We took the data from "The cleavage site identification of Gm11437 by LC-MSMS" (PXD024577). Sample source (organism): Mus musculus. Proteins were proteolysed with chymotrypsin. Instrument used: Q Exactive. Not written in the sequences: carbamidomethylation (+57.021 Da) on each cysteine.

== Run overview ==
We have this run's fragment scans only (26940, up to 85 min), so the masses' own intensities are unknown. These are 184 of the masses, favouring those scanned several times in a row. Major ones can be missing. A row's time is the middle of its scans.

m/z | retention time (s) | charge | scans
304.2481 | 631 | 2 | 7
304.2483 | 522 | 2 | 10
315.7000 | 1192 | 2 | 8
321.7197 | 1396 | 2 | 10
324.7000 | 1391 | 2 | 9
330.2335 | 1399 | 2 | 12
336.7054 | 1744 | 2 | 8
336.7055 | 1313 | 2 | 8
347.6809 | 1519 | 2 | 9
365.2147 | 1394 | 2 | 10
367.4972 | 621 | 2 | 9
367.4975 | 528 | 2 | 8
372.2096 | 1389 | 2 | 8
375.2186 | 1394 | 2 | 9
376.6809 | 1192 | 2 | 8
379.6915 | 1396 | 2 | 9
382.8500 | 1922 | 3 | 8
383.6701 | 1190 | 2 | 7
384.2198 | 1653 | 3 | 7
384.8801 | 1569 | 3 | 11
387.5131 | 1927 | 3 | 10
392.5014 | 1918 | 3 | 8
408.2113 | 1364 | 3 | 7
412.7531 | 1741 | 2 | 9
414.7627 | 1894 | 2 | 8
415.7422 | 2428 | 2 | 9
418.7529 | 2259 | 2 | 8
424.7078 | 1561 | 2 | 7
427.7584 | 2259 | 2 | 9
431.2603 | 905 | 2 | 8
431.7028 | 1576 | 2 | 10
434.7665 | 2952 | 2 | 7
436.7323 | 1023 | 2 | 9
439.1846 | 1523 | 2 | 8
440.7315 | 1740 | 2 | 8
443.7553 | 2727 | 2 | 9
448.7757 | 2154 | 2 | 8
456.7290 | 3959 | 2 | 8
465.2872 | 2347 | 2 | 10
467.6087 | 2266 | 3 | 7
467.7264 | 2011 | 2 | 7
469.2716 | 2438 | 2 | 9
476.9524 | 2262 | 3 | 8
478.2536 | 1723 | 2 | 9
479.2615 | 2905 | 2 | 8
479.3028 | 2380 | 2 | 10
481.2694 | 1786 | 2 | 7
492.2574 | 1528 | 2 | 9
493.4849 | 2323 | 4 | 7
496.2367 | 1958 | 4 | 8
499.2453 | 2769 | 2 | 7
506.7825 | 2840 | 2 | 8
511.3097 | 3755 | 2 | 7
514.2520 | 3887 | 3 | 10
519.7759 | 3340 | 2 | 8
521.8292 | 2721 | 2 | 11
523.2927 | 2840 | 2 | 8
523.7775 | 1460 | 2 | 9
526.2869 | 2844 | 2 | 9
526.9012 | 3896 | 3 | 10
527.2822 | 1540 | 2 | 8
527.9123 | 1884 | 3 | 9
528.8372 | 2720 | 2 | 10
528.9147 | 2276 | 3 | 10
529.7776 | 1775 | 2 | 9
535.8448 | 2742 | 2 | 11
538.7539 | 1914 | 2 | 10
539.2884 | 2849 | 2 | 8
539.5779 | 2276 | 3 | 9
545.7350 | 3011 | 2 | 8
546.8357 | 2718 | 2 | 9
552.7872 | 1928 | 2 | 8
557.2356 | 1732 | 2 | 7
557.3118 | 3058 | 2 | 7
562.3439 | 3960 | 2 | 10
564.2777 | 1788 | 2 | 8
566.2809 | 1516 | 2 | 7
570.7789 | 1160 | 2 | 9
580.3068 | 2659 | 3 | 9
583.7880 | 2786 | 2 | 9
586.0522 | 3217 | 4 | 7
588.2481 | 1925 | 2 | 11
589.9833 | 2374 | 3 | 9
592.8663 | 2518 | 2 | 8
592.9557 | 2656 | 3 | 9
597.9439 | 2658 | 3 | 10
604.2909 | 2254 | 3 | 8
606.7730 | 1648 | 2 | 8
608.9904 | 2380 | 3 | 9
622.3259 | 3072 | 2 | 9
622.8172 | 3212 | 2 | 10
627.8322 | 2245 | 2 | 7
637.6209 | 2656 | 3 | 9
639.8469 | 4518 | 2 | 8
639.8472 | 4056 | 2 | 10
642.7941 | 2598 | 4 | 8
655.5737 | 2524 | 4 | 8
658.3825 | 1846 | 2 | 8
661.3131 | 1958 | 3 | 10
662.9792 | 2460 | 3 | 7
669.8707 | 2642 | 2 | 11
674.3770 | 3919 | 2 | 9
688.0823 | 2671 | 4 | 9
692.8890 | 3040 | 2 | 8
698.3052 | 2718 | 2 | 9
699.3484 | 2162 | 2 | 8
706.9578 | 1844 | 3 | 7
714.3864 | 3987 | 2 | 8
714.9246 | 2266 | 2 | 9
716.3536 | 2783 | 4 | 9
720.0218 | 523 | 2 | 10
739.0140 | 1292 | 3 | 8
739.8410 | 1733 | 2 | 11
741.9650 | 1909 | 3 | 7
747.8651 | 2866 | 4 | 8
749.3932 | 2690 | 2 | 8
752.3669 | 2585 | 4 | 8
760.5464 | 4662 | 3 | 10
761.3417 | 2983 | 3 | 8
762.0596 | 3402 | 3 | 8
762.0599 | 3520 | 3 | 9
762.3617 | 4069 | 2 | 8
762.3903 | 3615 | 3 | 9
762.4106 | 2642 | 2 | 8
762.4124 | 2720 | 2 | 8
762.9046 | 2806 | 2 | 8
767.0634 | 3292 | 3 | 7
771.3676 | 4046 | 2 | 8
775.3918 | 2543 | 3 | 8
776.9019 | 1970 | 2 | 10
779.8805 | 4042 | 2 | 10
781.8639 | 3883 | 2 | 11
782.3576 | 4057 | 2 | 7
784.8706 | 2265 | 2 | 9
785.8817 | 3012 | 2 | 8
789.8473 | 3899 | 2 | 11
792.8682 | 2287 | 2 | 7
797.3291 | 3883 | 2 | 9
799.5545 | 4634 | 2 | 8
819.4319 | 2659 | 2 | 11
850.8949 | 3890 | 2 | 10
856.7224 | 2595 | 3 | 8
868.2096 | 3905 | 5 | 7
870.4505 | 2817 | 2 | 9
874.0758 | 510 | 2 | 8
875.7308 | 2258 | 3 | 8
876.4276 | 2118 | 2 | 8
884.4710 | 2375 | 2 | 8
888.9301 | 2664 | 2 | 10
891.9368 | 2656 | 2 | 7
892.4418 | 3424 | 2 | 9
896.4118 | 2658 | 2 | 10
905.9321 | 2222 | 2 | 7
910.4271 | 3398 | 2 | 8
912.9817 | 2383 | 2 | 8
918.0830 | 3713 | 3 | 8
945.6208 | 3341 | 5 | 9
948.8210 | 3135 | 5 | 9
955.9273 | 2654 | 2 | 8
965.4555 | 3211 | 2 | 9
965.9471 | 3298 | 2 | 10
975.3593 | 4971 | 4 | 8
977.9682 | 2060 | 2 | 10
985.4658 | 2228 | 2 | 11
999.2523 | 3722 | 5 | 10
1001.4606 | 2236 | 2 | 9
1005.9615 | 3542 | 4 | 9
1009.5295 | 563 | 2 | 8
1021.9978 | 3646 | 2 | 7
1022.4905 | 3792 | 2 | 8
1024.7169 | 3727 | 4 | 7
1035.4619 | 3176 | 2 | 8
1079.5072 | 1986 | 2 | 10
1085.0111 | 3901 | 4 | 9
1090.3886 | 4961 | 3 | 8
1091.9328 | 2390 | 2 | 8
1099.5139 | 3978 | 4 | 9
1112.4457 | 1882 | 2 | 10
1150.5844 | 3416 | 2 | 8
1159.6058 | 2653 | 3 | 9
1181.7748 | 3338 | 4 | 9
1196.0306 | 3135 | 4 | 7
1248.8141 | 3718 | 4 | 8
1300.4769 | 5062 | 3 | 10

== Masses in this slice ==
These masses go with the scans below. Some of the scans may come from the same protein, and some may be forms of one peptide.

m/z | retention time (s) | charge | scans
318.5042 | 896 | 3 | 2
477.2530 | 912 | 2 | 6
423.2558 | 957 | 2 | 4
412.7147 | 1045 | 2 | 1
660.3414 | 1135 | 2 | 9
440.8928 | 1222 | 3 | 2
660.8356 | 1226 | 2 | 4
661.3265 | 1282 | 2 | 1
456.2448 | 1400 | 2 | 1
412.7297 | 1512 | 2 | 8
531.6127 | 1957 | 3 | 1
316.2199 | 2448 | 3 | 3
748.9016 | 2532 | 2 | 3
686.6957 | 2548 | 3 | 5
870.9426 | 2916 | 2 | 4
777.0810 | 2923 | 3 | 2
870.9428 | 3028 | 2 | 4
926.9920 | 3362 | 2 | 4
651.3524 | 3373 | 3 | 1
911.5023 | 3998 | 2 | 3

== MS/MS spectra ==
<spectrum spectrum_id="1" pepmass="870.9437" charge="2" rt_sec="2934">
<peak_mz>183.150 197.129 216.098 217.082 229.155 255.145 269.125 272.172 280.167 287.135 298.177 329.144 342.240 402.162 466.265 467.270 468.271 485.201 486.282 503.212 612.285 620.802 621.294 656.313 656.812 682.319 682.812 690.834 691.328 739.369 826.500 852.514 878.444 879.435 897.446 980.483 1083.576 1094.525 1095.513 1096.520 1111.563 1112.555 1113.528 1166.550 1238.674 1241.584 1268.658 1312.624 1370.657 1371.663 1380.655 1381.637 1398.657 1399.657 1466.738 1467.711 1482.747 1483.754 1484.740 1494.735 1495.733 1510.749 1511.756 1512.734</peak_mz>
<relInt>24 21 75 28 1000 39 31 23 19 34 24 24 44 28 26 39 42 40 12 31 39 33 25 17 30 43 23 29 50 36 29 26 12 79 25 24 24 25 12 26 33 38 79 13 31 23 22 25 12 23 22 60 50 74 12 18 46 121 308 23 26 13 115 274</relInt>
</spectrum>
Peaks accounted for: b2 = 216.098; internal N(deam)T = 217.082; y2 = 229.155; b3-18 = 269.125; internal SLP-18 = 280.167; b3 = 287.135; internal SLP = 298.177; internal Q(deam)QA = 329.144; y3 = 342.240; b4 = 402.162; b5-18 = 485.201; b5 = 503.212; b11-18(2+) = 612.285; b11(2+) = 621.294; b12(2+) = 656.812; b13-18(2+) = 691.328; b10-18 = 1095.513; b10 = 1113.528; y11 = 1238.674; b11 = 1241.584; b12 = 1312.624; a13 = 1371.663; b13-18 = 1381.637; b13 = 1399.657; a14 = 1484.740; b14-18 = 1494.735; b14-18 13C = 1495.733; b14 = 1512.734
Candidate: TNAN(deam)TPDRLQ(deam)QASLPL
Confidence in the match: 0.50
Other contenders: TNAN(deam)TPDRLQQ(deam)ASLPL (confidence 0.45)
Positional isomers that this scan does not fully resolve.

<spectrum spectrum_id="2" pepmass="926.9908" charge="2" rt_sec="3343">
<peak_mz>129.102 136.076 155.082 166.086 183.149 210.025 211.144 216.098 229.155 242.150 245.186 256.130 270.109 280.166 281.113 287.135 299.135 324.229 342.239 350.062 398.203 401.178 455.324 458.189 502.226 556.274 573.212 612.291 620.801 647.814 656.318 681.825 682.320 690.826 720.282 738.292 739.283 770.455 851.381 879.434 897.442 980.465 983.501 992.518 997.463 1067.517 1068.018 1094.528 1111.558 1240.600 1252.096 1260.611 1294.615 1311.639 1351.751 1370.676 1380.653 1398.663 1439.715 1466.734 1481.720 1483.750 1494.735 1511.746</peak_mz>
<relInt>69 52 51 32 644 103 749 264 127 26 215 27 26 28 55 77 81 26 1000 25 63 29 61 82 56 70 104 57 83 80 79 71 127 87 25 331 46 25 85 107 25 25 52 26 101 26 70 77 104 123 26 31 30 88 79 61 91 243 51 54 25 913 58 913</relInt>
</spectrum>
Peaks accounted for: internal LP-28 = 183.149; internal LP = 211.144; b2 = 216.098; internal LQ = 242.150; y2 = 245.186; b3-17 = 270.109; b3 = 287.135; y3-18 = 324.229; y3 = 342.239; b4 = 401.178; y4 = 455.324; b5 = 502.226; b10(2+) = 556.274; b11-17(2+) = 612.291; b11(2+) = 620.801; b12(2+) = 656.318; b13-18(2+) = 690.826; b9 = 983.501; b10-17 = 1094.528; b10 = 1111.558; b11 = 1240.600; b12-17 = 1294.615; b12 = 1311.639; y12 = 1351.751; a13 = 1370.676; b13-18 = 1380.653; b13 = 1398.663; a14 = 1483.750; b14 = 1511.746
Candidate: TNANTPDRLQQ(deam)ASLPLL
Confidence in the match: 0.98
Other contenders: -

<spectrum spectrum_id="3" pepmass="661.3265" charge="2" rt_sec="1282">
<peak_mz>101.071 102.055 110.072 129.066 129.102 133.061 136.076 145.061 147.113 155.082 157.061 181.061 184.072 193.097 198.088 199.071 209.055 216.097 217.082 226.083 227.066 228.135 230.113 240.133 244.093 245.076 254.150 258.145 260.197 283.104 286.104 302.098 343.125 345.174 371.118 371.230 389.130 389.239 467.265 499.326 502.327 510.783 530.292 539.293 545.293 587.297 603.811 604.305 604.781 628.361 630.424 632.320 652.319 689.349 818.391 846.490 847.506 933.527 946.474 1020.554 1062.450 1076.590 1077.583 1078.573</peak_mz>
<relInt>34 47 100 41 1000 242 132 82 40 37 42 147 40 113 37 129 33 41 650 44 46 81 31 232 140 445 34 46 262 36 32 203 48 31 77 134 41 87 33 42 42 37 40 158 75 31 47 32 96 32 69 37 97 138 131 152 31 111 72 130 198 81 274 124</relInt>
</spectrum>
Peaks accounted for: imm(E) = 102.055; internal GS = 145.061; a2 = 217.082; b2-18 = 227.066; internal EK-18 = 240.133; b2 = 245.076; internal EK = 258.145; y2 = 260.197; b3 = 302.098; internal SEK = 345.174; b4-18 = 371.118; y6-18(2+) = 371.230; b4 = 389.130; y3 = 389.239; y8(2+) = 467.265; internal KIQ(deam)K = 499.326; y4 = 502.327; y9(2+) = 510.783; y10-18(2+) = 530.292; y10(2+) = 539.293; y11(2+) = 603.811; y5 = 630.424; p-18(2+) = 652.319; y7 = 846.490; y8 = 933.527; y9 = 1020.554; b10 = 1062.450; y10 = 1077.583
Candidate: DQ(deam)GSSSEKIQ(deam)KL
Confidence in the match: 0.98
Other contenders: -

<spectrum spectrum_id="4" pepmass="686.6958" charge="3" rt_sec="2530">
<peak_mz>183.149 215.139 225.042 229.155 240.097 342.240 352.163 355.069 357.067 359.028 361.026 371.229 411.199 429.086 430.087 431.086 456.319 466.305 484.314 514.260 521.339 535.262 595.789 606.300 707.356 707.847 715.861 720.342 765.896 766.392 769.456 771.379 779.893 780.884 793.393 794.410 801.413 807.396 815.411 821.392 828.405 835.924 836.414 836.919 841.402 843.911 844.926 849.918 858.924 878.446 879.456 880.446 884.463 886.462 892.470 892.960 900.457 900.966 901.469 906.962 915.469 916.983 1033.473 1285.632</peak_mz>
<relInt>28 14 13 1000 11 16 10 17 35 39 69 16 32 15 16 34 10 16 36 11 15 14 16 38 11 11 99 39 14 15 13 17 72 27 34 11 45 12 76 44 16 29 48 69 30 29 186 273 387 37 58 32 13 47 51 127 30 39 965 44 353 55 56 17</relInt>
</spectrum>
Peaks accounted for: y2 = 229.155; y3 = 342.240; b6-17(2+) = 352.163; b7(2+) = 411.199; b4 = 535.262; b5 = 606.300; b12(2+) = 715.861; b6 = 720.342; b13-17(2+) = 771.379; b13(2+) = 779.893; a7 = 793.393; b14(2+) = 815.411; b7 = 821.392; b15-18(2+) = 849.918; b15(2+) = 858.924; b16-17(2+) = 906.962; b16(2+) = 915.469; b9 = 1033.473; b11-17 = 1285.632
Candidate: RYTNANTPDRLQQASLPL
Confidence in the match: 0.99
Other contenders: -

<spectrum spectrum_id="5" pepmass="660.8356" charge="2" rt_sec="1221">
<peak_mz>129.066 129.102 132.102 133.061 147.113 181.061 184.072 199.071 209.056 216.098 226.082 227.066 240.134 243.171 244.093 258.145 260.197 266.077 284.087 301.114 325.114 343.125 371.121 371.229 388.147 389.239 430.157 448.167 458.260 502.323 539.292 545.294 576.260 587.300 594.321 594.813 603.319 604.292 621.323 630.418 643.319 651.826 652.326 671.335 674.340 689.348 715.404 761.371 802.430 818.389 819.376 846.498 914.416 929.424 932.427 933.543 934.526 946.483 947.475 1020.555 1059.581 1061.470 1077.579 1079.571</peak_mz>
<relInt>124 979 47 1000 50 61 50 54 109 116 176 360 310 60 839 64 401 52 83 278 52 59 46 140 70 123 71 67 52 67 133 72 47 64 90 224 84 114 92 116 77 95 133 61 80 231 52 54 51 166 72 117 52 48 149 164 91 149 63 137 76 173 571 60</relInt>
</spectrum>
Relative to scan 3, this peptide measures about 0.98 Da lighter. Recurring here: scan 3's y2, y3, y4, y5, y7, y9, y10 and y10(2+). Moved by the same mass, divided by the ion's charge: scan 3's b2 to 244.093, b3 to 301.114, b4 to 388.147, b10 to 1061.470, y11(2+) to 603.319.
Peaks accounted for: y1 = 132.102; a2 = 216.098; b2-18 = 226.082; b2-17 = 227.066; internal EK-18 = 240.134; y2-17 = 243.171; b2 = 244.093; internal EK = 258.145; y2 = 260.197; b3-17 = 284.087; b3 = 301.114; b4-17 = 371.121; y6-18(2+) = 371.229; b4 = 388.147; y3 = 389.239; y8-18(2+) = 458.260; y4 = 502.323; y10(2+) = 539.292; y11-18(2+) = 594.321; y11-17(2+) = 594.813; y11(2+) = 603.319; y5 = 630.418; p-18(2+) = 651.826; p-17(2+) = 652.326; y7 = 846.498; b9-18 = 914.416; b9 = 932.427; y9 = 1020.555; b10 = 1061.470; y10 = 1077.579
Candidate: DQGSSSEKIQ(deam)KL
Confidence in the match: 0.99
Other contenders: -

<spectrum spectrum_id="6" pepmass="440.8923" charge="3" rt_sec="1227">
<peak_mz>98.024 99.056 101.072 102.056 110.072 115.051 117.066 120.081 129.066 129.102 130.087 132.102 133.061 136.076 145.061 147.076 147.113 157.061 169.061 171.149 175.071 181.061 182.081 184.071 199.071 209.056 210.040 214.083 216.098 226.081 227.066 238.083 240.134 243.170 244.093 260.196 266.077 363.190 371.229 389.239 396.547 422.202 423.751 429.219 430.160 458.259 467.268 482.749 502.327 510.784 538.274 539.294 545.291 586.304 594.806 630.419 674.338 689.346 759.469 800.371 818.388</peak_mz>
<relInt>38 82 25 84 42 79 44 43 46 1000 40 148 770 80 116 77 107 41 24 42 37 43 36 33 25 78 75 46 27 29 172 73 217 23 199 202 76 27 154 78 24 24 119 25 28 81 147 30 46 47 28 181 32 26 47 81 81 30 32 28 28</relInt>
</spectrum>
The same neutral mass as scan 5, in a different charge state and at about the same time. The peaks in common include scan 5's b2, y1, y2, y3, y4, y5 and y10(2+).
Peaks accounted for: imm(Q) = 101.072; imm(E) = 102.056; y1 = 132.102; a2 = 216.098; b2-18 = 226.081; b2-17 = 227.066; y2-17 = 243.170; b2 = 244.093; y2 = 260.196; y6-18(2+) = 371.229; y3 = 389.239; y7(2+) = 423.751; y8-18(2+) = 458.259; y8(2+) = 467.268; y4 = 502.327; y9(2+) = 510.784; y10(2+) = 539.294; y11-17(2+) = 594.806; y5 = 630.419; y6 = 759.469
Candidate: DQGSSSEKIQ(deam)KL
Confidence in the match: 0.99
Other contenders: -

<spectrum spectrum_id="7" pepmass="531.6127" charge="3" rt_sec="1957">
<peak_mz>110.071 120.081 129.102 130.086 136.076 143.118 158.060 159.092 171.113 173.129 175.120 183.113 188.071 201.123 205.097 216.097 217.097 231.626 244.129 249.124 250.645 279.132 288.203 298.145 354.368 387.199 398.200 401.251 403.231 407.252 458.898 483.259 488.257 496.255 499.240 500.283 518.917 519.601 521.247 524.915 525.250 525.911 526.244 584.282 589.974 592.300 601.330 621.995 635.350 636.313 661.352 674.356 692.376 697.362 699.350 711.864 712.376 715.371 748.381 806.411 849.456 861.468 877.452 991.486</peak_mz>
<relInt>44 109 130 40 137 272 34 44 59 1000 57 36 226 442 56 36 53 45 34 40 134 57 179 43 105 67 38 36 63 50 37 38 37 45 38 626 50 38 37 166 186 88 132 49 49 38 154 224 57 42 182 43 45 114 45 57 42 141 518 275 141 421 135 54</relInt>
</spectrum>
Peaks accounted for: imm(Y) = 136.076; a2 = 143.118; b2 = 171.113; y4(2+) = 250.645; y2 = 288.203; y3 = 403.231; y4-17 = 483.259; b9(2+) = 496.255; y4 = 500.283; y5 = 601.330; b6-18 = 674.356; b6 = 692.376; y6-18 = 697.362; y6 = 715.371; b7 = 806.411; a8 = 849.456; b8 = 877.452; b9 = 991.486
Candidate: GLTRYTNANTPDRL picked at isotope +1
Confidence in the match: 0.99
Other contenders: -

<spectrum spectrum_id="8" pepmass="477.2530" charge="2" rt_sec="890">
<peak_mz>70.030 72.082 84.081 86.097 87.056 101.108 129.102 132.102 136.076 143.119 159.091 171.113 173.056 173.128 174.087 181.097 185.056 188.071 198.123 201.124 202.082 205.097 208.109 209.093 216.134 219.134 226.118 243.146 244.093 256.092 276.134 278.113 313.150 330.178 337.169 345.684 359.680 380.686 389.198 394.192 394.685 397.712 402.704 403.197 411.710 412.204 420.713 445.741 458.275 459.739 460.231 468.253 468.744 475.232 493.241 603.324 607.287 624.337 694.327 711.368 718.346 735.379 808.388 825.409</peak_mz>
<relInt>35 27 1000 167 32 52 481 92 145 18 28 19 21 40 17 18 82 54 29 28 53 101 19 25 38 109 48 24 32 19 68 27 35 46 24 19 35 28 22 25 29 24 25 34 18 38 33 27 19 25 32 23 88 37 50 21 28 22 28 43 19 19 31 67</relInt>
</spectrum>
Peaks accounted for: imm(K-17) = 84.081; imm(L/I) = 86.097; imm(N) = 87.056; a1 = 101.108; y1 = 132.102; imm(Y) = 136.076; y2-18 = 201.124; y2 = 219.134; b2-17 = 226.118; b2 = 243.146; b3-17 = 313.150; b3 = 330.178; b6-17(2+) = 359.680; b7-18(2+) = 402.704; b7-17(2+) = 403.197; b7(2+) = 411.710; b4 = 458.275; p-18(2+) = 468.253; p-17(2+) = 468.744; internal NSKY = 493.241; b5-18 = 603.324; y5 = 624.337; y6 = 711.368; b6-17 = 718.346; b6 = 735.379; y7-17 = 808.388; y7 = 825.409
Candidate: KNSKYNSL
Confidence in the match: 0.90
Other contenders: -

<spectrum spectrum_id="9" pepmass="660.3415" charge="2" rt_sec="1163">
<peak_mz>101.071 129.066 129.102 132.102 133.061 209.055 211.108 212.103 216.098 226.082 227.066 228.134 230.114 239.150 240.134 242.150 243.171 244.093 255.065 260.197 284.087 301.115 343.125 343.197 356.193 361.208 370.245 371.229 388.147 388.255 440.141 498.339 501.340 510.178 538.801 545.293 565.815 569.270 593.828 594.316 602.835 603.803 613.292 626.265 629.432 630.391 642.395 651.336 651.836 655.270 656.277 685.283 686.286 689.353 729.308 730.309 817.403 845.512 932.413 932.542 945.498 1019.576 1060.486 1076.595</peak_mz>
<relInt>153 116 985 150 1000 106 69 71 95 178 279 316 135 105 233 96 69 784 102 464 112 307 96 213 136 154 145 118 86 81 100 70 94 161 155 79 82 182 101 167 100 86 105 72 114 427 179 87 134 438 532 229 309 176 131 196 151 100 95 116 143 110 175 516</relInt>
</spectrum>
Relative to scan 6, the neutral mass is about 0.99 Da lighter. Recurring here: that scan's b2, y1 and y2. Shifted by that mass, divided by the ion's charge: that scan's y3 to 388.255, y4 to 501.340, y5 to 629.432, y10(2+) to 538.801.
Peaks accounted for: imm(Q) = 101.071; y1 = 132.102; a2 = 216.098; b2-18 = 226.082; b2-17 = 227.066; y2-17 = 243.171; b2 = 244.093; y2 = 260.197; b3-17 = 284.087; b3 = 301.115; y3-18 = 370.245; y3-17 = 371.229; b4 = 388.147; y3 = 388.255; internal KIQK = 498.339; y4 = 501.340; y10(2+) = 538.801; y11-18(2+) = 593.828; y11-17(2+) = 594.316; y11(2+) = 602.835; y5 = 629.432; p-18(2+) = 651.336; p-17(2+) = 651.836; y7 = 845.512; y8 = 932.542; y9 = 1019.576; b10 = 1060.486; y10 = 1076.595
Candidate: DQGSSSEKIQKL
Confidence in the match: 0.99
Other contenders: -

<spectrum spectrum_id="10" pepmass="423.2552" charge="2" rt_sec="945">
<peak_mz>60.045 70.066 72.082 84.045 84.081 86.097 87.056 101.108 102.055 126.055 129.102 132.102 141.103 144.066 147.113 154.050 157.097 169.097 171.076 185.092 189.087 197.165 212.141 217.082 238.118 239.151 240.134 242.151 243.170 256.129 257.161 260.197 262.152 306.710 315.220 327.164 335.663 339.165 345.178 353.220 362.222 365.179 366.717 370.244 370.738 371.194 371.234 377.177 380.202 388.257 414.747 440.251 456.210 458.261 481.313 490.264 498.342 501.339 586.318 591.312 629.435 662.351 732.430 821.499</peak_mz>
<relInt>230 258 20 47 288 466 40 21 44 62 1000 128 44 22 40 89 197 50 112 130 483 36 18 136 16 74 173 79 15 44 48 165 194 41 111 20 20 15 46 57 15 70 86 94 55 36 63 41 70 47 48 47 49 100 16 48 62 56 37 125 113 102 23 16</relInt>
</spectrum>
Relative to scan 9, this peptide measures about 474.17 Da lighter. Recurring here: scan 9's y1, y2, y3, y4 and y5. Moved by the same mass: scan 9's b10 to 586.318 (b5 here).
Peaks accounted for: a1 = 60.045; imm(E-18) = 84.045; imm(K-17) = 84.081; imm(L/I) = 86.097; imm(K) = 101.108; imm(E) = 102.055; y1 = 132.102; a2 = 189.087; b2 = 217.082; y2-17 = 243.170; y2 = 260.197; y5-17(2+) = 306.710; y5(2+) = 315.220; b3-18 = 327.164; b3 = 345.178; y3-18 = 370.244; y6-18(2+) = 370.738; y3-17 = 371.234; y3 = 388.257; p-17(2+) = 414.747; b4-18 = 440.251; b4 = 458.261; internal KIQK = 498.342; y4 = 501.339; b5 = 586.318; y5 = 629.435
Candidate: SEKIQKL
Confidence in the match: 0.90
Other contenders: -

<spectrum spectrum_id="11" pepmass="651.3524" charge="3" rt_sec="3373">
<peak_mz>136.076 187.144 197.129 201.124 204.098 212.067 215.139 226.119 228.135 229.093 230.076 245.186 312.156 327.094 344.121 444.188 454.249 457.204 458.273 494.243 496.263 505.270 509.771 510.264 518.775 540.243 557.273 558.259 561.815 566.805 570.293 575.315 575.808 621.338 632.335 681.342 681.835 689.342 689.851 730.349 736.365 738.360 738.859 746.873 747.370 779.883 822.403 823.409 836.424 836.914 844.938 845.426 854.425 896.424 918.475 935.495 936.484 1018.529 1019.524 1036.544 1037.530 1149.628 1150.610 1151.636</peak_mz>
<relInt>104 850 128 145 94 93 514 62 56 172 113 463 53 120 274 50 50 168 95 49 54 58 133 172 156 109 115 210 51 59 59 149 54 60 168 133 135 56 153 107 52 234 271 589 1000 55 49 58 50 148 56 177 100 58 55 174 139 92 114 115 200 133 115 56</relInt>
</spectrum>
Peaks accounted for: imm(Y) = 136.076; internal LT-28 = 187.144; internal LT-18 = 197.129; internal SL = 201.124; internal LT = 215.139; b2-17 = 226.119; internal IN = 228.135; internal NN(deam) = 230.076; y2 = 245.186; b4 = 458.273; b9-18(2+) = 509.771; b9-17(2+) = 510.264; b9(2+) = 518.775; b10-17(2+) = 566.805; b10(2+) = 575.315; b5 = 621.338; b11(2+) = 632.335; b12-17(2+) = 681.342; b12(2+) = 689.851; b13-18(2+) = 738.360; b13-17(2+) = 738.859; b13(2+) = 747.370; b7 = 822.403; b15-18(2+) = 845.426; b15(2+) = 854.425; b8-17 = 918.475; b8 = 935.495; b9-18 = 1018.529; b9-17 = 1019.524; b9 = 1036.544; b10 = 1149.628
Candidate: KNSKYNSLTINN(deam)DITLL
Confidence in the match: 0.80
Other contenders: KNSKYNSLTIN(deam)NDITLL (confidence 0.10)
Positional isomers that this scan does not fully resolve.

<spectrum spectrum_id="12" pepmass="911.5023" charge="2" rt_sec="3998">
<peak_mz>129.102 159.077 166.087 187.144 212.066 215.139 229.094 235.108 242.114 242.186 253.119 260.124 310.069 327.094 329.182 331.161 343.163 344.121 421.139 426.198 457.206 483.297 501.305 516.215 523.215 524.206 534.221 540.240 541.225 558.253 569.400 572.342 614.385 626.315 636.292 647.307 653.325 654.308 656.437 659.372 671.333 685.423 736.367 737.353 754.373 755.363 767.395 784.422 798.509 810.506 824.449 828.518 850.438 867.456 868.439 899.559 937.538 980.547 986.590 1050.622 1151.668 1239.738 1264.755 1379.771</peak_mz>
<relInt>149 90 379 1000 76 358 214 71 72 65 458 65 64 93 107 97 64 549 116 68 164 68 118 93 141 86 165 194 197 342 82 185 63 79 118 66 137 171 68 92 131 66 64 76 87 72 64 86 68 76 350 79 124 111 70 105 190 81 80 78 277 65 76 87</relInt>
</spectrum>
Peaks accounted for: internal AS = 159.077; y1 = 166.087; a2 = 187.144; b2 = 215.139; internal NN = 229.094; y2-18 = 235.108; internal STA-18 = 242.114; internal LK = 242.186; y2 = 253.119; internal STA = 260.124; b3 = 329.182; internal STAA = 331.161; internal NDI = 343.163; internal NND = 344.121; b4-17 = 426.198; internal INND = 457.206; b5-18 = 540.240; b5-17 = 541.225; b5 = 558.253; b6-18 = 653.325; b6-17 = 654.308; b6 = 671.333; b7-18 = 754.373; b7-17 = 755.363; y8 = 824.449; b8-18 = 867.456; b8-17 = 868.439; y9 = 937.538; b9-18 = 980.547; y10 = 1050.622; y11 = 1151.668; b11 = 1239.738; y12 = 1264.755; y13 = 1379.771
Candidate: TINNDITLLKLSTAASF
Confidence in the match: 0.99
Other contenders: -

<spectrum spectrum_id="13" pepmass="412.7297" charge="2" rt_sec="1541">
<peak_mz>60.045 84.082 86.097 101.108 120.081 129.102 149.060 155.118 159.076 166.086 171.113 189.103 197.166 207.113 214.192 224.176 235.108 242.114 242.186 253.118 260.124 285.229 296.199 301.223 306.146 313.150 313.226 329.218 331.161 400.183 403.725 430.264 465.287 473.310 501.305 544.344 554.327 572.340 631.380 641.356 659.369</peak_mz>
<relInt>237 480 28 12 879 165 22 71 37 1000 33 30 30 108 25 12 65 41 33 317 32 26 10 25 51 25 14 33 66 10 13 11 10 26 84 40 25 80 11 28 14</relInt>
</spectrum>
Relative to scan 12, the neutral mass is about 997.55 Da lighter. Shared peaks include scan 12's y1 and y2. Shifted by that mass: that scan's b11 to 242.186 (b2 here).
Peaks accounted for: imm(S) = 60.045; imm(K-17) = 84.082; imm(L/I) = 86.097; a1 = 101.108; imm(F) = 120.081; internal AS = 159.076; y1 = 166.086; a2 = 214.192; b2-18 = 224.176; y2-18 = 235.108; internal STA-18 = 242.114; b2 = 242.186; y2 = 253.118; internal STA = 260.124; a3 = 301.223; y3-18 = 306.146; b3 = 329.218; internal STAA = 331.161; p-18(2+) = 403.725; b4 = 430.264; a5 = 473.310; b5 = 501.305; a6 = 544.344; b6-18 = 554.327; b6 = 572.340; a7 = 631.380; b7-18 = 641.356; b7 = 659.369
Candidate: KLSTAASF
Confidence in the match: 0.99
Other contenders: -

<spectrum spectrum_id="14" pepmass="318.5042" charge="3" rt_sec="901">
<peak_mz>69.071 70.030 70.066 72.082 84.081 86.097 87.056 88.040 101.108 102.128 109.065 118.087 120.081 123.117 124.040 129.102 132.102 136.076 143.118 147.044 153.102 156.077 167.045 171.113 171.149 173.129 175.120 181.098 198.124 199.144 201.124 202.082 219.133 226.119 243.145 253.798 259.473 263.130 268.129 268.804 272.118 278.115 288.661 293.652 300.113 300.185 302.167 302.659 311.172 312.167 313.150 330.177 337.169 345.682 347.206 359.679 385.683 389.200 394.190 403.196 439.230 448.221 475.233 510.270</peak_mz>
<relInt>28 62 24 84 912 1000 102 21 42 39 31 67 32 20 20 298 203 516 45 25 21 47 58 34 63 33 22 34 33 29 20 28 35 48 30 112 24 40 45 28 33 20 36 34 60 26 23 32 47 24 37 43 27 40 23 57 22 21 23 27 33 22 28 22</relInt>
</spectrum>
Same neutral mass as scan 8, in a different charge state and at about the same time. Shared peaks include that scan's b2, b3, y1 and y2.
Peaks accounted for: imm(K-17) = 84.081; imm(L/I) = 86.097; imm(N) = 87.056; a1 = 101.108; y1 = 132.102; imm(Y) = 136.076; y2-18 = 201.124; internal NS = 202.082; y2 = 219.133; b2-17 = 226.119; b2 = 243.145; internal YN = 278.115; b5-18(2+) = 302.167; b5-17(2+) = 302.659; b5(2+) = 311.172; b3-18 = 312.167; b3-17 = 313.150; b3 = 330.177; b6-17(2+) = 359.679; b7-17(2+) = 403.196
Candidate: KNSKYNSL
Confidence in the match: 0.90
Other contenders: -

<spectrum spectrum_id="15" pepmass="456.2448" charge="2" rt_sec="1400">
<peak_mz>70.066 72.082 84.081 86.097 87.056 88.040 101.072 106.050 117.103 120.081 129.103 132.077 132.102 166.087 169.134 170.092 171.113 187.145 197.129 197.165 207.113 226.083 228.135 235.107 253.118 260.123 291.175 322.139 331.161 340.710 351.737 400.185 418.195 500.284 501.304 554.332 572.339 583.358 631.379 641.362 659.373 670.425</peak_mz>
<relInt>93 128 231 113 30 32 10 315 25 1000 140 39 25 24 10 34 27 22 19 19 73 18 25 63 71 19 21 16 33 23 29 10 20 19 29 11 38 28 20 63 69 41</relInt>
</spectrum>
Relative to scan 13, the neutral mass is about 87.03 Da heavier. Shared peaks include scan 13's b5, b6 and b7. Shifted by that mass: that scan's y1 to 253.118 (y2 here).
Peaks accounted for: imm(K-17) = 84.081; imm(L/I) = 86.097; y1-18 = 88.040; y1 = 106.050; imm(F) = 120.081; y2-18 = 235.107; y2 = 253.118; internal STA = 260.123; y3-18 = 322.139; internal STAA = 331.161; b5 = 501.304; b6-18 = 554.332; b6 = 572.339; a7 = 631.379; b7-18 = 641.362; b7 = 659.373
Candidate: KLSTAASFS
Confidence in the match: 0.99
Other contenders: -

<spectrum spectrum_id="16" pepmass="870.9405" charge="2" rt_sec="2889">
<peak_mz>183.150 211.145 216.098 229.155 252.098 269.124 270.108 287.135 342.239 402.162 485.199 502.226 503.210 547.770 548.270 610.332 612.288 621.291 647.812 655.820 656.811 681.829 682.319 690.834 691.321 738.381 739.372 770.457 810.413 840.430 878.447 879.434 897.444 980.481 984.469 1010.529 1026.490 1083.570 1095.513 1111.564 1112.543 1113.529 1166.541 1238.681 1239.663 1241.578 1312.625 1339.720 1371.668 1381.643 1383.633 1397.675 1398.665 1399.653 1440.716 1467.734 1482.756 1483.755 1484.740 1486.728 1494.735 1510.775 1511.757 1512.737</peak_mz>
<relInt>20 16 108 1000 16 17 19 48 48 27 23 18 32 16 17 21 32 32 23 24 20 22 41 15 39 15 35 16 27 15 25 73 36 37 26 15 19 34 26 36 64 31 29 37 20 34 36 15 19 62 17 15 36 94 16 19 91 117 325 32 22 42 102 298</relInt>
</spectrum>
Compared with scan 2, the neutral mass is about 112.10 Da lighter. Shared peaks include scan 2's b2 and b3. Moved by the same mass: that scan's b14 to 1399.653 (b13 here).
Peaks accounted for: y2-18 = 211.145; b2 = 216.098; y2 = 229.155; b3-18 = 269.124; b3-17 = 270.108; b3 = 287.135; y3 = 342.239; b4 = 402.162; b5-18 = 485.199; b5 = 503.210; b10-18(2+) = 547.770; b10-18(2+) 13C = 548.270; internal PDRLQ = 610.332; b11-18(2+) = 612.288; b11(2+) = 621.291; b12-18(2+) = 647.812; b12(2+) = 656.811; b13-18(2+) = 691.321; internal PDRLQQ(deam) = 739.372; b9 = 984.469; b10-17 = 1095.513; b10 = 1112.543; y11 = 1238.681; b11 = 1241.578; b12 = 1312.625; y12 = 1339.720; b13-18 = 1381.643; b13 = 1399.653; a14 = 1484.740; b14-18 = 1494.735; b14 = 1512.737
Candidate: TNAN(deam)TPDRLQQ(deam)ASLPL
Confidence in the match: 0.65
Other contenders: TNAN(deam)TPDRLQ(deam)QASLPL (confidence 0.35)
Positional isomers that this scan does not fully resolve.

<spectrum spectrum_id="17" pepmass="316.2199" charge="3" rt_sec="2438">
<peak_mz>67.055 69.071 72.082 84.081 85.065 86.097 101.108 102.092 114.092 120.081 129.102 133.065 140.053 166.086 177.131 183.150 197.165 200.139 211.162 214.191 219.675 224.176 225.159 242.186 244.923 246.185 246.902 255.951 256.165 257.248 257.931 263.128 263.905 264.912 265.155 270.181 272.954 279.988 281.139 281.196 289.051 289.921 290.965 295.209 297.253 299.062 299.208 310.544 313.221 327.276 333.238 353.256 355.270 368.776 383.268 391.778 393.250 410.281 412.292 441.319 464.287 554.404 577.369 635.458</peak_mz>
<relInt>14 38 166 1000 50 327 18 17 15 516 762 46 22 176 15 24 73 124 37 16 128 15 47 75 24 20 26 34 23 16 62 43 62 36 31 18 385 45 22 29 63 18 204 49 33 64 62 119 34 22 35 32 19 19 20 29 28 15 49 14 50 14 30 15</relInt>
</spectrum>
Peaks accounted for: imm(V) = 72.082; imm(K-17) = 84.081; imm(L/I) = 86.097; a1 = 101.108; imm(F) = 120.081; y1 = 166.086; b3-17(2+) = 177.131; a2 = 214.191; b2-18 = 224.176; b2-17 = 225.159; b2 = 242.186; y2 = 265.155; internal AKV = 299.208; p-17(3+) = 310.544; internal KIA = 313.221; b6-17(2+) = 333.238; b3-17 = 353.256; internal LKI = 355.270; y3 = 393.250; internal IAKV = 412.292; internal KIAK = 441.319; y4 = 464.287; b5 = 554.404; y5 = 577.369
Candidate: KLKIAKVF
Confidence in the match: 0.99
Other contenders: -

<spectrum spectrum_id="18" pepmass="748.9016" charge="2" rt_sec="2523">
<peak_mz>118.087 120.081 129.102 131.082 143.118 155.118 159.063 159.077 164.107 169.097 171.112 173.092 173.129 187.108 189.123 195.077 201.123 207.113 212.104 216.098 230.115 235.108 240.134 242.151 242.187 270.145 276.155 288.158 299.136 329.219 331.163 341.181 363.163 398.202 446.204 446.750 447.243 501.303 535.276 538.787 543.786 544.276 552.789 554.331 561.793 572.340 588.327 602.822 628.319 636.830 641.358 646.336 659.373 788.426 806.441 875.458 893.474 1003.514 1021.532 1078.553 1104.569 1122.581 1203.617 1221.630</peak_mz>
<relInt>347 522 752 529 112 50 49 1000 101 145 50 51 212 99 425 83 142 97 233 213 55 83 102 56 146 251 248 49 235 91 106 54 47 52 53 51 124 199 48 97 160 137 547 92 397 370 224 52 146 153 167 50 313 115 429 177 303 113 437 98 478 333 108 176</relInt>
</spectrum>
Against scan 15, this peptide measures about 585.31 Da heavier. Recurring here: that scan's b5, b6 and b7.
Peaks accounted for: y1 = 118.087; imm(F) = 120.081; internal AS-28 = 131.082; internal AS = 159.077; internal VS-18 = 169.097; y2-18 = 171.112; internal TA = 173.092; internal LS-28 = 173.129; internal VS = 187.108; y2 = 189.123; internal LS = 201.123; internal SF-28 = 207.113; internal QT-18 = 212.104; internal SQ = 216.098; internal QT = 230.115; internal SF = 235.108; b2 = 242.187; internal TVS-18 = 270.145; y3 = 276.155; internal TVS = 288.158; b3 = 329.219; internal STAA = 331.163; b9(2+) = 447.243; b5 = 501.303; b11-18(2+) = 552.789; b6-18 = 554.331; b11(2+) = 561.793; b6 = 572.340; b7-18 = 641.358; b13-17(2+) = 646.336; b7 = 659.373; b8-18 = 788.426; b8 = 806.441; b9-18 = 875.458; b9 = 893.474; b10-18 = 1003.514; b10 = 1021.532; b11-18 = 1104.569; b11 = 1122.581
Candidate: KLSTAASFSQTVSAV
Confidence in the match: 0.99
Other contenders: -

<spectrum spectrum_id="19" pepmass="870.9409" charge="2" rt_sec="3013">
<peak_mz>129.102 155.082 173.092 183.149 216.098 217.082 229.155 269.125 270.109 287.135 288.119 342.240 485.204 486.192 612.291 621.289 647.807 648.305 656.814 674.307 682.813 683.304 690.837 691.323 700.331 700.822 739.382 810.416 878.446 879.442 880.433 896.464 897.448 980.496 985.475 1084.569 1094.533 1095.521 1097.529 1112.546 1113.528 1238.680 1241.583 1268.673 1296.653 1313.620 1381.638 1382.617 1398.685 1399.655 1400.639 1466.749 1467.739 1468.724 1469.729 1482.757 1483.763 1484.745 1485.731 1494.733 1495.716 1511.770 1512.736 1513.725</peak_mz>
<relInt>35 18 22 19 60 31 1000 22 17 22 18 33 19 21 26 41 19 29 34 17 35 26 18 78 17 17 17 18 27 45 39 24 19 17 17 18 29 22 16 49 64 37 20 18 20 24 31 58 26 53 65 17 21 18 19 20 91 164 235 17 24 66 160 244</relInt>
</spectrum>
Peaks accounted for: b2 = 216.098; internal N(deam)T = 217.082; y2 = 229.155; b3-18 = 269.125; b3-17 = 270.109; b3 = 287.135; internal AN(deam)T = 288.119; y3 = 342.240; b5-18 = 485.204; b5-17 = 486.192; b11-18(2+) = 612.291; b11(2+) = 621.289; b12-18(2+) = 647.807; b12-17(2+) = 648.305; b12(2+) = 656.814; b13-18(2+) = 691.323; b13(2+) = 700.331; internal PDRLQQ(deam) = 739.382; b10-18 = 1094.533; b10-17 = 1095.521; b10 = 1112.546; y11 = 1238.680; b11 = 1241.583; b13-18 = 1381.638; b13-17 = 1382.617; b13 = 1399.655; a14 = 1484.745; b14-18 = 1494.733; b14-17 = 1495.716; b14 = 1512.736
Candidate: TNAN(deam)TPDRLQQ(deam)ASLPL
Confidence in the match: 0.50
Other contenders: TNAN(deam)TPDRLQ(deam)QASLPL (confidence 0.25); TN(deam)ANTPDRLQQ(deam)ASLPL (confidence 0.10); TN(deam)ANTPDRLQ(deam)QASLPL (confidence 0.05)
Positional isomers that this scan does not fully resolve.

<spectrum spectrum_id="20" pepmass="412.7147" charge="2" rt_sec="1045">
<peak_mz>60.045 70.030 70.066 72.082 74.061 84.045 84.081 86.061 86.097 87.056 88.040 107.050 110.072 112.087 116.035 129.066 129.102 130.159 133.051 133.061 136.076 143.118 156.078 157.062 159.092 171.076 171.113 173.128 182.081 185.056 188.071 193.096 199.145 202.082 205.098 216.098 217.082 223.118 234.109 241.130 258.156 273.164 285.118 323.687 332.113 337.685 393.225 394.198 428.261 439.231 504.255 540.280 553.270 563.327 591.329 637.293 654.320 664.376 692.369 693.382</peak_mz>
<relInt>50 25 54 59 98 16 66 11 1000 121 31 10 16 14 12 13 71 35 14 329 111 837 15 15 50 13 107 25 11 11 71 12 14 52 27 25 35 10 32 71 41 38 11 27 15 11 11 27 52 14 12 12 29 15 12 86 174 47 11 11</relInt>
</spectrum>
Peaks accounted for: imm(T) = 74.061; imm(L/I) = 86.097; imm(N) = 87.056; imm(R-17) = 112.087; y1-17 = 116.035; y1 = 133.061; imm(Y) = 136.076; a2 = 143.118; b2 = 171.113; y2-18 = 216.098; y2-17 = 217.082; y2 = 234.109; internal TR = 258.156; b6-18(2+) = 337.685; b4 = 428.261; y4 = 553.270; a5 = 563.327; b5 = 591.329; y5-17 = 637.293; y5 = 654.320; a6 = 664.376; b6 = 692.369
Candidate: GLTRYTN
Confidence in the match: 0.98
Other contenders: -

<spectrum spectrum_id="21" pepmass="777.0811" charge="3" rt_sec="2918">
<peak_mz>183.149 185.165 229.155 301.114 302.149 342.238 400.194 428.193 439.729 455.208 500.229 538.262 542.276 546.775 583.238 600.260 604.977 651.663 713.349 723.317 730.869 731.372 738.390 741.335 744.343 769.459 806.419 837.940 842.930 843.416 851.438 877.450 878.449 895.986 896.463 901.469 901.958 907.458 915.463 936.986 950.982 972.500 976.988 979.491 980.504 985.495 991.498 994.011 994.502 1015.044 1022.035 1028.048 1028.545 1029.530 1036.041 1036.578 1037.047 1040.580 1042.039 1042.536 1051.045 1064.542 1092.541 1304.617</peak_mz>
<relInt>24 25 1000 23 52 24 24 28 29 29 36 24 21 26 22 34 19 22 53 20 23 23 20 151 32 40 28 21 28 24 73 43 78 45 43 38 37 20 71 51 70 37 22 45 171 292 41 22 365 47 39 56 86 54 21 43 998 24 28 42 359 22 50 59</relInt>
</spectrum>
Relative to scan 4, this peptide measures about 271.16 Da heavier. Recurring here: scan 4's y2 and y3. Moved by the same mass, divided by the ion's charge: that scan's b4 to 806.419 (b7 here), b5 to 877.450 (b8 here), b6 to 991.498 (b9 here), b7 to 1092.541 (b10 here), b7(2+) to 546.775 (b10(2+) here).
Peaks accounted for: y2 = 229.155; y3 = 342.238; b10-17(2+) = 538.262; b10(2+) = 546.775; b13(2+) = 730.869; b13(2+) 13C = 731.372; internal PDRLQQ = 738.390; b7 = 806.419; b15-17(2+) = 842.930; b15(2+) = 851.438; b8 = 877.450; b16(2+) = 915.463; b17(2+) = 950.982; b18-18(2+) = 985.495; b9 = 991.498; b18(2+) = 994.502; y18(2+) = 1029.530; b19-18(2+) = 1042.039; b19-17(2+) = 1042.536; b19(2+) = 1051.045; a10 = 1064.542; b10 = 1092.541; b12 = 1304.617
Candidate: GLTRYTNANTPDRLQQASLPL
Confidence in the match: 0.99
Other contenders: -

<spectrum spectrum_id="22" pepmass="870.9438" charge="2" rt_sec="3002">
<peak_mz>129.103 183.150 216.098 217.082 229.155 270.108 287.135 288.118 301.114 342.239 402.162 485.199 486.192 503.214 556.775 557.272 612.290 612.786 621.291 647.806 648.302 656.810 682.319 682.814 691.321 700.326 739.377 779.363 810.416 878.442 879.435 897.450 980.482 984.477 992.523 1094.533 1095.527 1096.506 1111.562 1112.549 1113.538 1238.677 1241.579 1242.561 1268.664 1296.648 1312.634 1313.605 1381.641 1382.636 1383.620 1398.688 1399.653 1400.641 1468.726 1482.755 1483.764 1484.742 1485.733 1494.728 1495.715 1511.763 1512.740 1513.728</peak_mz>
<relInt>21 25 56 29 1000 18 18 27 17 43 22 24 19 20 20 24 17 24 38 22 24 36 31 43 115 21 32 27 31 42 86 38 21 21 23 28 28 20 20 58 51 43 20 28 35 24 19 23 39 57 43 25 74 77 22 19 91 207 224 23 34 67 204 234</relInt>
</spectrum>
Peaks accounted for: b2 = 216.098; internal N(deam)T = 217.082; y2 = 229.155; b3-17 = 270.108; b3 = 287.135; internal AN(deam)T = 288.118; internal NAN(deam) = 301.114; y3 = 342.239; b4 = 402.162; b5-18 = 485.199; b5-17 = 486.192; b5 = 503.214; b10(2+) = 556.775; b11-18(2+) = 612.290; b11-17(2+) = 612.786; b11(2+) = 621.291; b12-18(2+) = 647.806; b12-17(2+) = 648.302; b12(2+) = 656.810; b13-18(2+) = 691.321; b13(2+) = 700.326; internal PDRLQQ(deam) = 739.377; b9 = 984.477; b10-18 = 1094.533; b10-17 = 1095.527; b10 = 1112.549; y11 = 1238.677; b11 = 1241.579; b12 = 1312.634; b13-18 = 1381.641; b13-17 = 1382.636; b13 = 1399.653; a14 = 1484.742; a14 13C = 1485.733; b14-18 = 1494.728; b14-17 = 1495.715; b14 = 1512.740
Candidate: TNAN(deam)TPDRLQQ(deam)ASLPL
Confidence in the match: 0.40
Other contenders: TN(deam)ANTPDRLQQ(deam)ASLPL (confidence 0.30); TNAN(deam)TPDRLQ(deam)QASLPL (confidence 0.15); TN(deam)ANTPDRLQ(deam)QASLPL (confidence 0.10)
Positional isomers that this scan does not fully resolve.

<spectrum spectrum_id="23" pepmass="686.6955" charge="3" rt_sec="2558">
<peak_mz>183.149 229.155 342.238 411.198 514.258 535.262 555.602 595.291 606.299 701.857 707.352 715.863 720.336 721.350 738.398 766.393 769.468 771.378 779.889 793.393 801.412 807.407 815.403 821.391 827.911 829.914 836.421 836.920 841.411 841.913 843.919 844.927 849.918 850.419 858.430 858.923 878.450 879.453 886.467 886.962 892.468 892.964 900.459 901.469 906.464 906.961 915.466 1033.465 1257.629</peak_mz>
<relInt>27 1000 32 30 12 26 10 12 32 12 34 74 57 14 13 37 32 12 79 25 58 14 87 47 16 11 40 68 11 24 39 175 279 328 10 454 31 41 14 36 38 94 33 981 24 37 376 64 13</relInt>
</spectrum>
Same precursor as scan 4 and at about the same time. The peaks in common include scan 4's b9, b12(2+), b13(2+), b14(2+), b15(2+), b16(2+), y2 and y3.
Peaks accounted for: y2 = 229.155; y3 = 342.238; b7(2+) = 411.198; b4 = 535.262; b10(2+) = 595.291; b5 = 606.299; b12-17(2+) = 707.352; b12(2+) = 715.863; b6 = 720.336; b13-17(2+) = 771.378; b13(2+) = 779.889; a7 = 793.393; b14(2+) = 815.403; b7 = 821.391; b15-18(2+) = 849.918; b15-17(2+) = 850.419; b15(2+) = 858.923; b16-18(2+) = 906.464; b16-17(2+) = 906.961; b16(2+) = 915.466; b9 = 1033.465
Candidate: RYTNANTPDRLQQASLPL
Confidence in the match: 0.99
Other contenders: -

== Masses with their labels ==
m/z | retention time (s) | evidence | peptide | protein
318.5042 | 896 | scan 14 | KNSKYNSL | Chymotrypsinogen A (P00766) of Bos taurus, a contaminant
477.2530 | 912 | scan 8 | KNSKYNSL | Chymotrypsinogen A (P00766) of Bos taurus, a contaminant
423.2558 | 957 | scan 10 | SEKIQKL | Chymotrypsinogen A (P00766) of Bos taurus, a contaminant
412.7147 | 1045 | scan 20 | GLTRYTN | Chymotrypsinogen A (P00766) of Bos taurus, a contaminant
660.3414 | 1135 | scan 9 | DQGSSSEKIQKL | Chymotrypsinogen A (P00766) of Bos taurus, a contaminant
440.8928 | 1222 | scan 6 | DQGSSSEKIQ(deam)KL | Chymotrypsinogen A (P00766) of Bos taurus, a contaminant
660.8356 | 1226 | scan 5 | DQGSSSEKIQ(deam)KL | Chymotrypsinogen A (P00766) of Bos taurus, a contaminant
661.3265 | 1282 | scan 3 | DQ(deam)GSSSEKIQ(deam)KL | Chymotrypsinogen A (P00766) of Bos taurus, a contaminant
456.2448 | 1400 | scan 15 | KLSTAASFS | Chymotrypsinogen A (P00766) of Bos taurus, a contaminant
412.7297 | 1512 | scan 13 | KLSTAASF | Chymotrypsinogen A (P00766) of Bos taurus, a contaminant
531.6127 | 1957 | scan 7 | GLTRYTNANTPDRL picked at isotope +1 | Chymotrypsinogen A (P00766) of Bos taurus, a contaminant
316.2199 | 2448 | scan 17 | KLKIAKVF | Chymotrypsinogen A (P00766) of Bos taurus, a contaminant
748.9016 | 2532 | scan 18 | KLSTAASFSQTVSAV | Chymotrypsinogen A (P00766) of Bos taurus, a contaminant
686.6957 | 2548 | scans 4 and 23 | RYTNANTPDRLQQASLPL | Chymotrypsinogen A (P00766) of Bos taurus, a contaminant
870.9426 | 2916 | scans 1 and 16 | TNAN(deam)TPDRLQQ(deam)ASLPL (site uncertain) | Chymotrypsinogen A (P00766) of Bos taurus, a contaminant
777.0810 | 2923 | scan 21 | GLTRYTNANTPDRLQQASLPL | Chymotrypsinogen A (P00766) of Bos taurus, a contaminant
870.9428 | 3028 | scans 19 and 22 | TNAN(deam)TPDRLQQ(deam)ASLPL (site uncertain) | Chymotrypsinogen A (P00766) of Bos taurus, a contaminant
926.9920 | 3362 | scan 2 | TNANTPDRLQQ(deam)ASLPLL | Chymotrypsinogen A (P00766) of Bos taurus, a contaminant
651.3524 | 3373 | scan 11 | KNSKYNSLTINN(deam)DITLL (site uncertain) | Chymotrypsinogen A (P00766) of Bos taurus, a contaminant
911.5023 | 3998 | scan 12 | TINNDITLLKLSTAASF | Chymotrypsinogen A (P00766) of Bos taurus, a contaminant

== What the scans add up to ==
- Scans 1, 2, 3, 4, 5, 6, 7, 8, 9, 10, 11, 12, 13, 14, 15, 16, 17, 18, 19, 20, 21, 22 and 23: 15 peptides of Chymotrypsinogen A (P00766, Bos taurus), a common contaminant. These scans cover residues 72-121 and 142-163 of its 245 residues.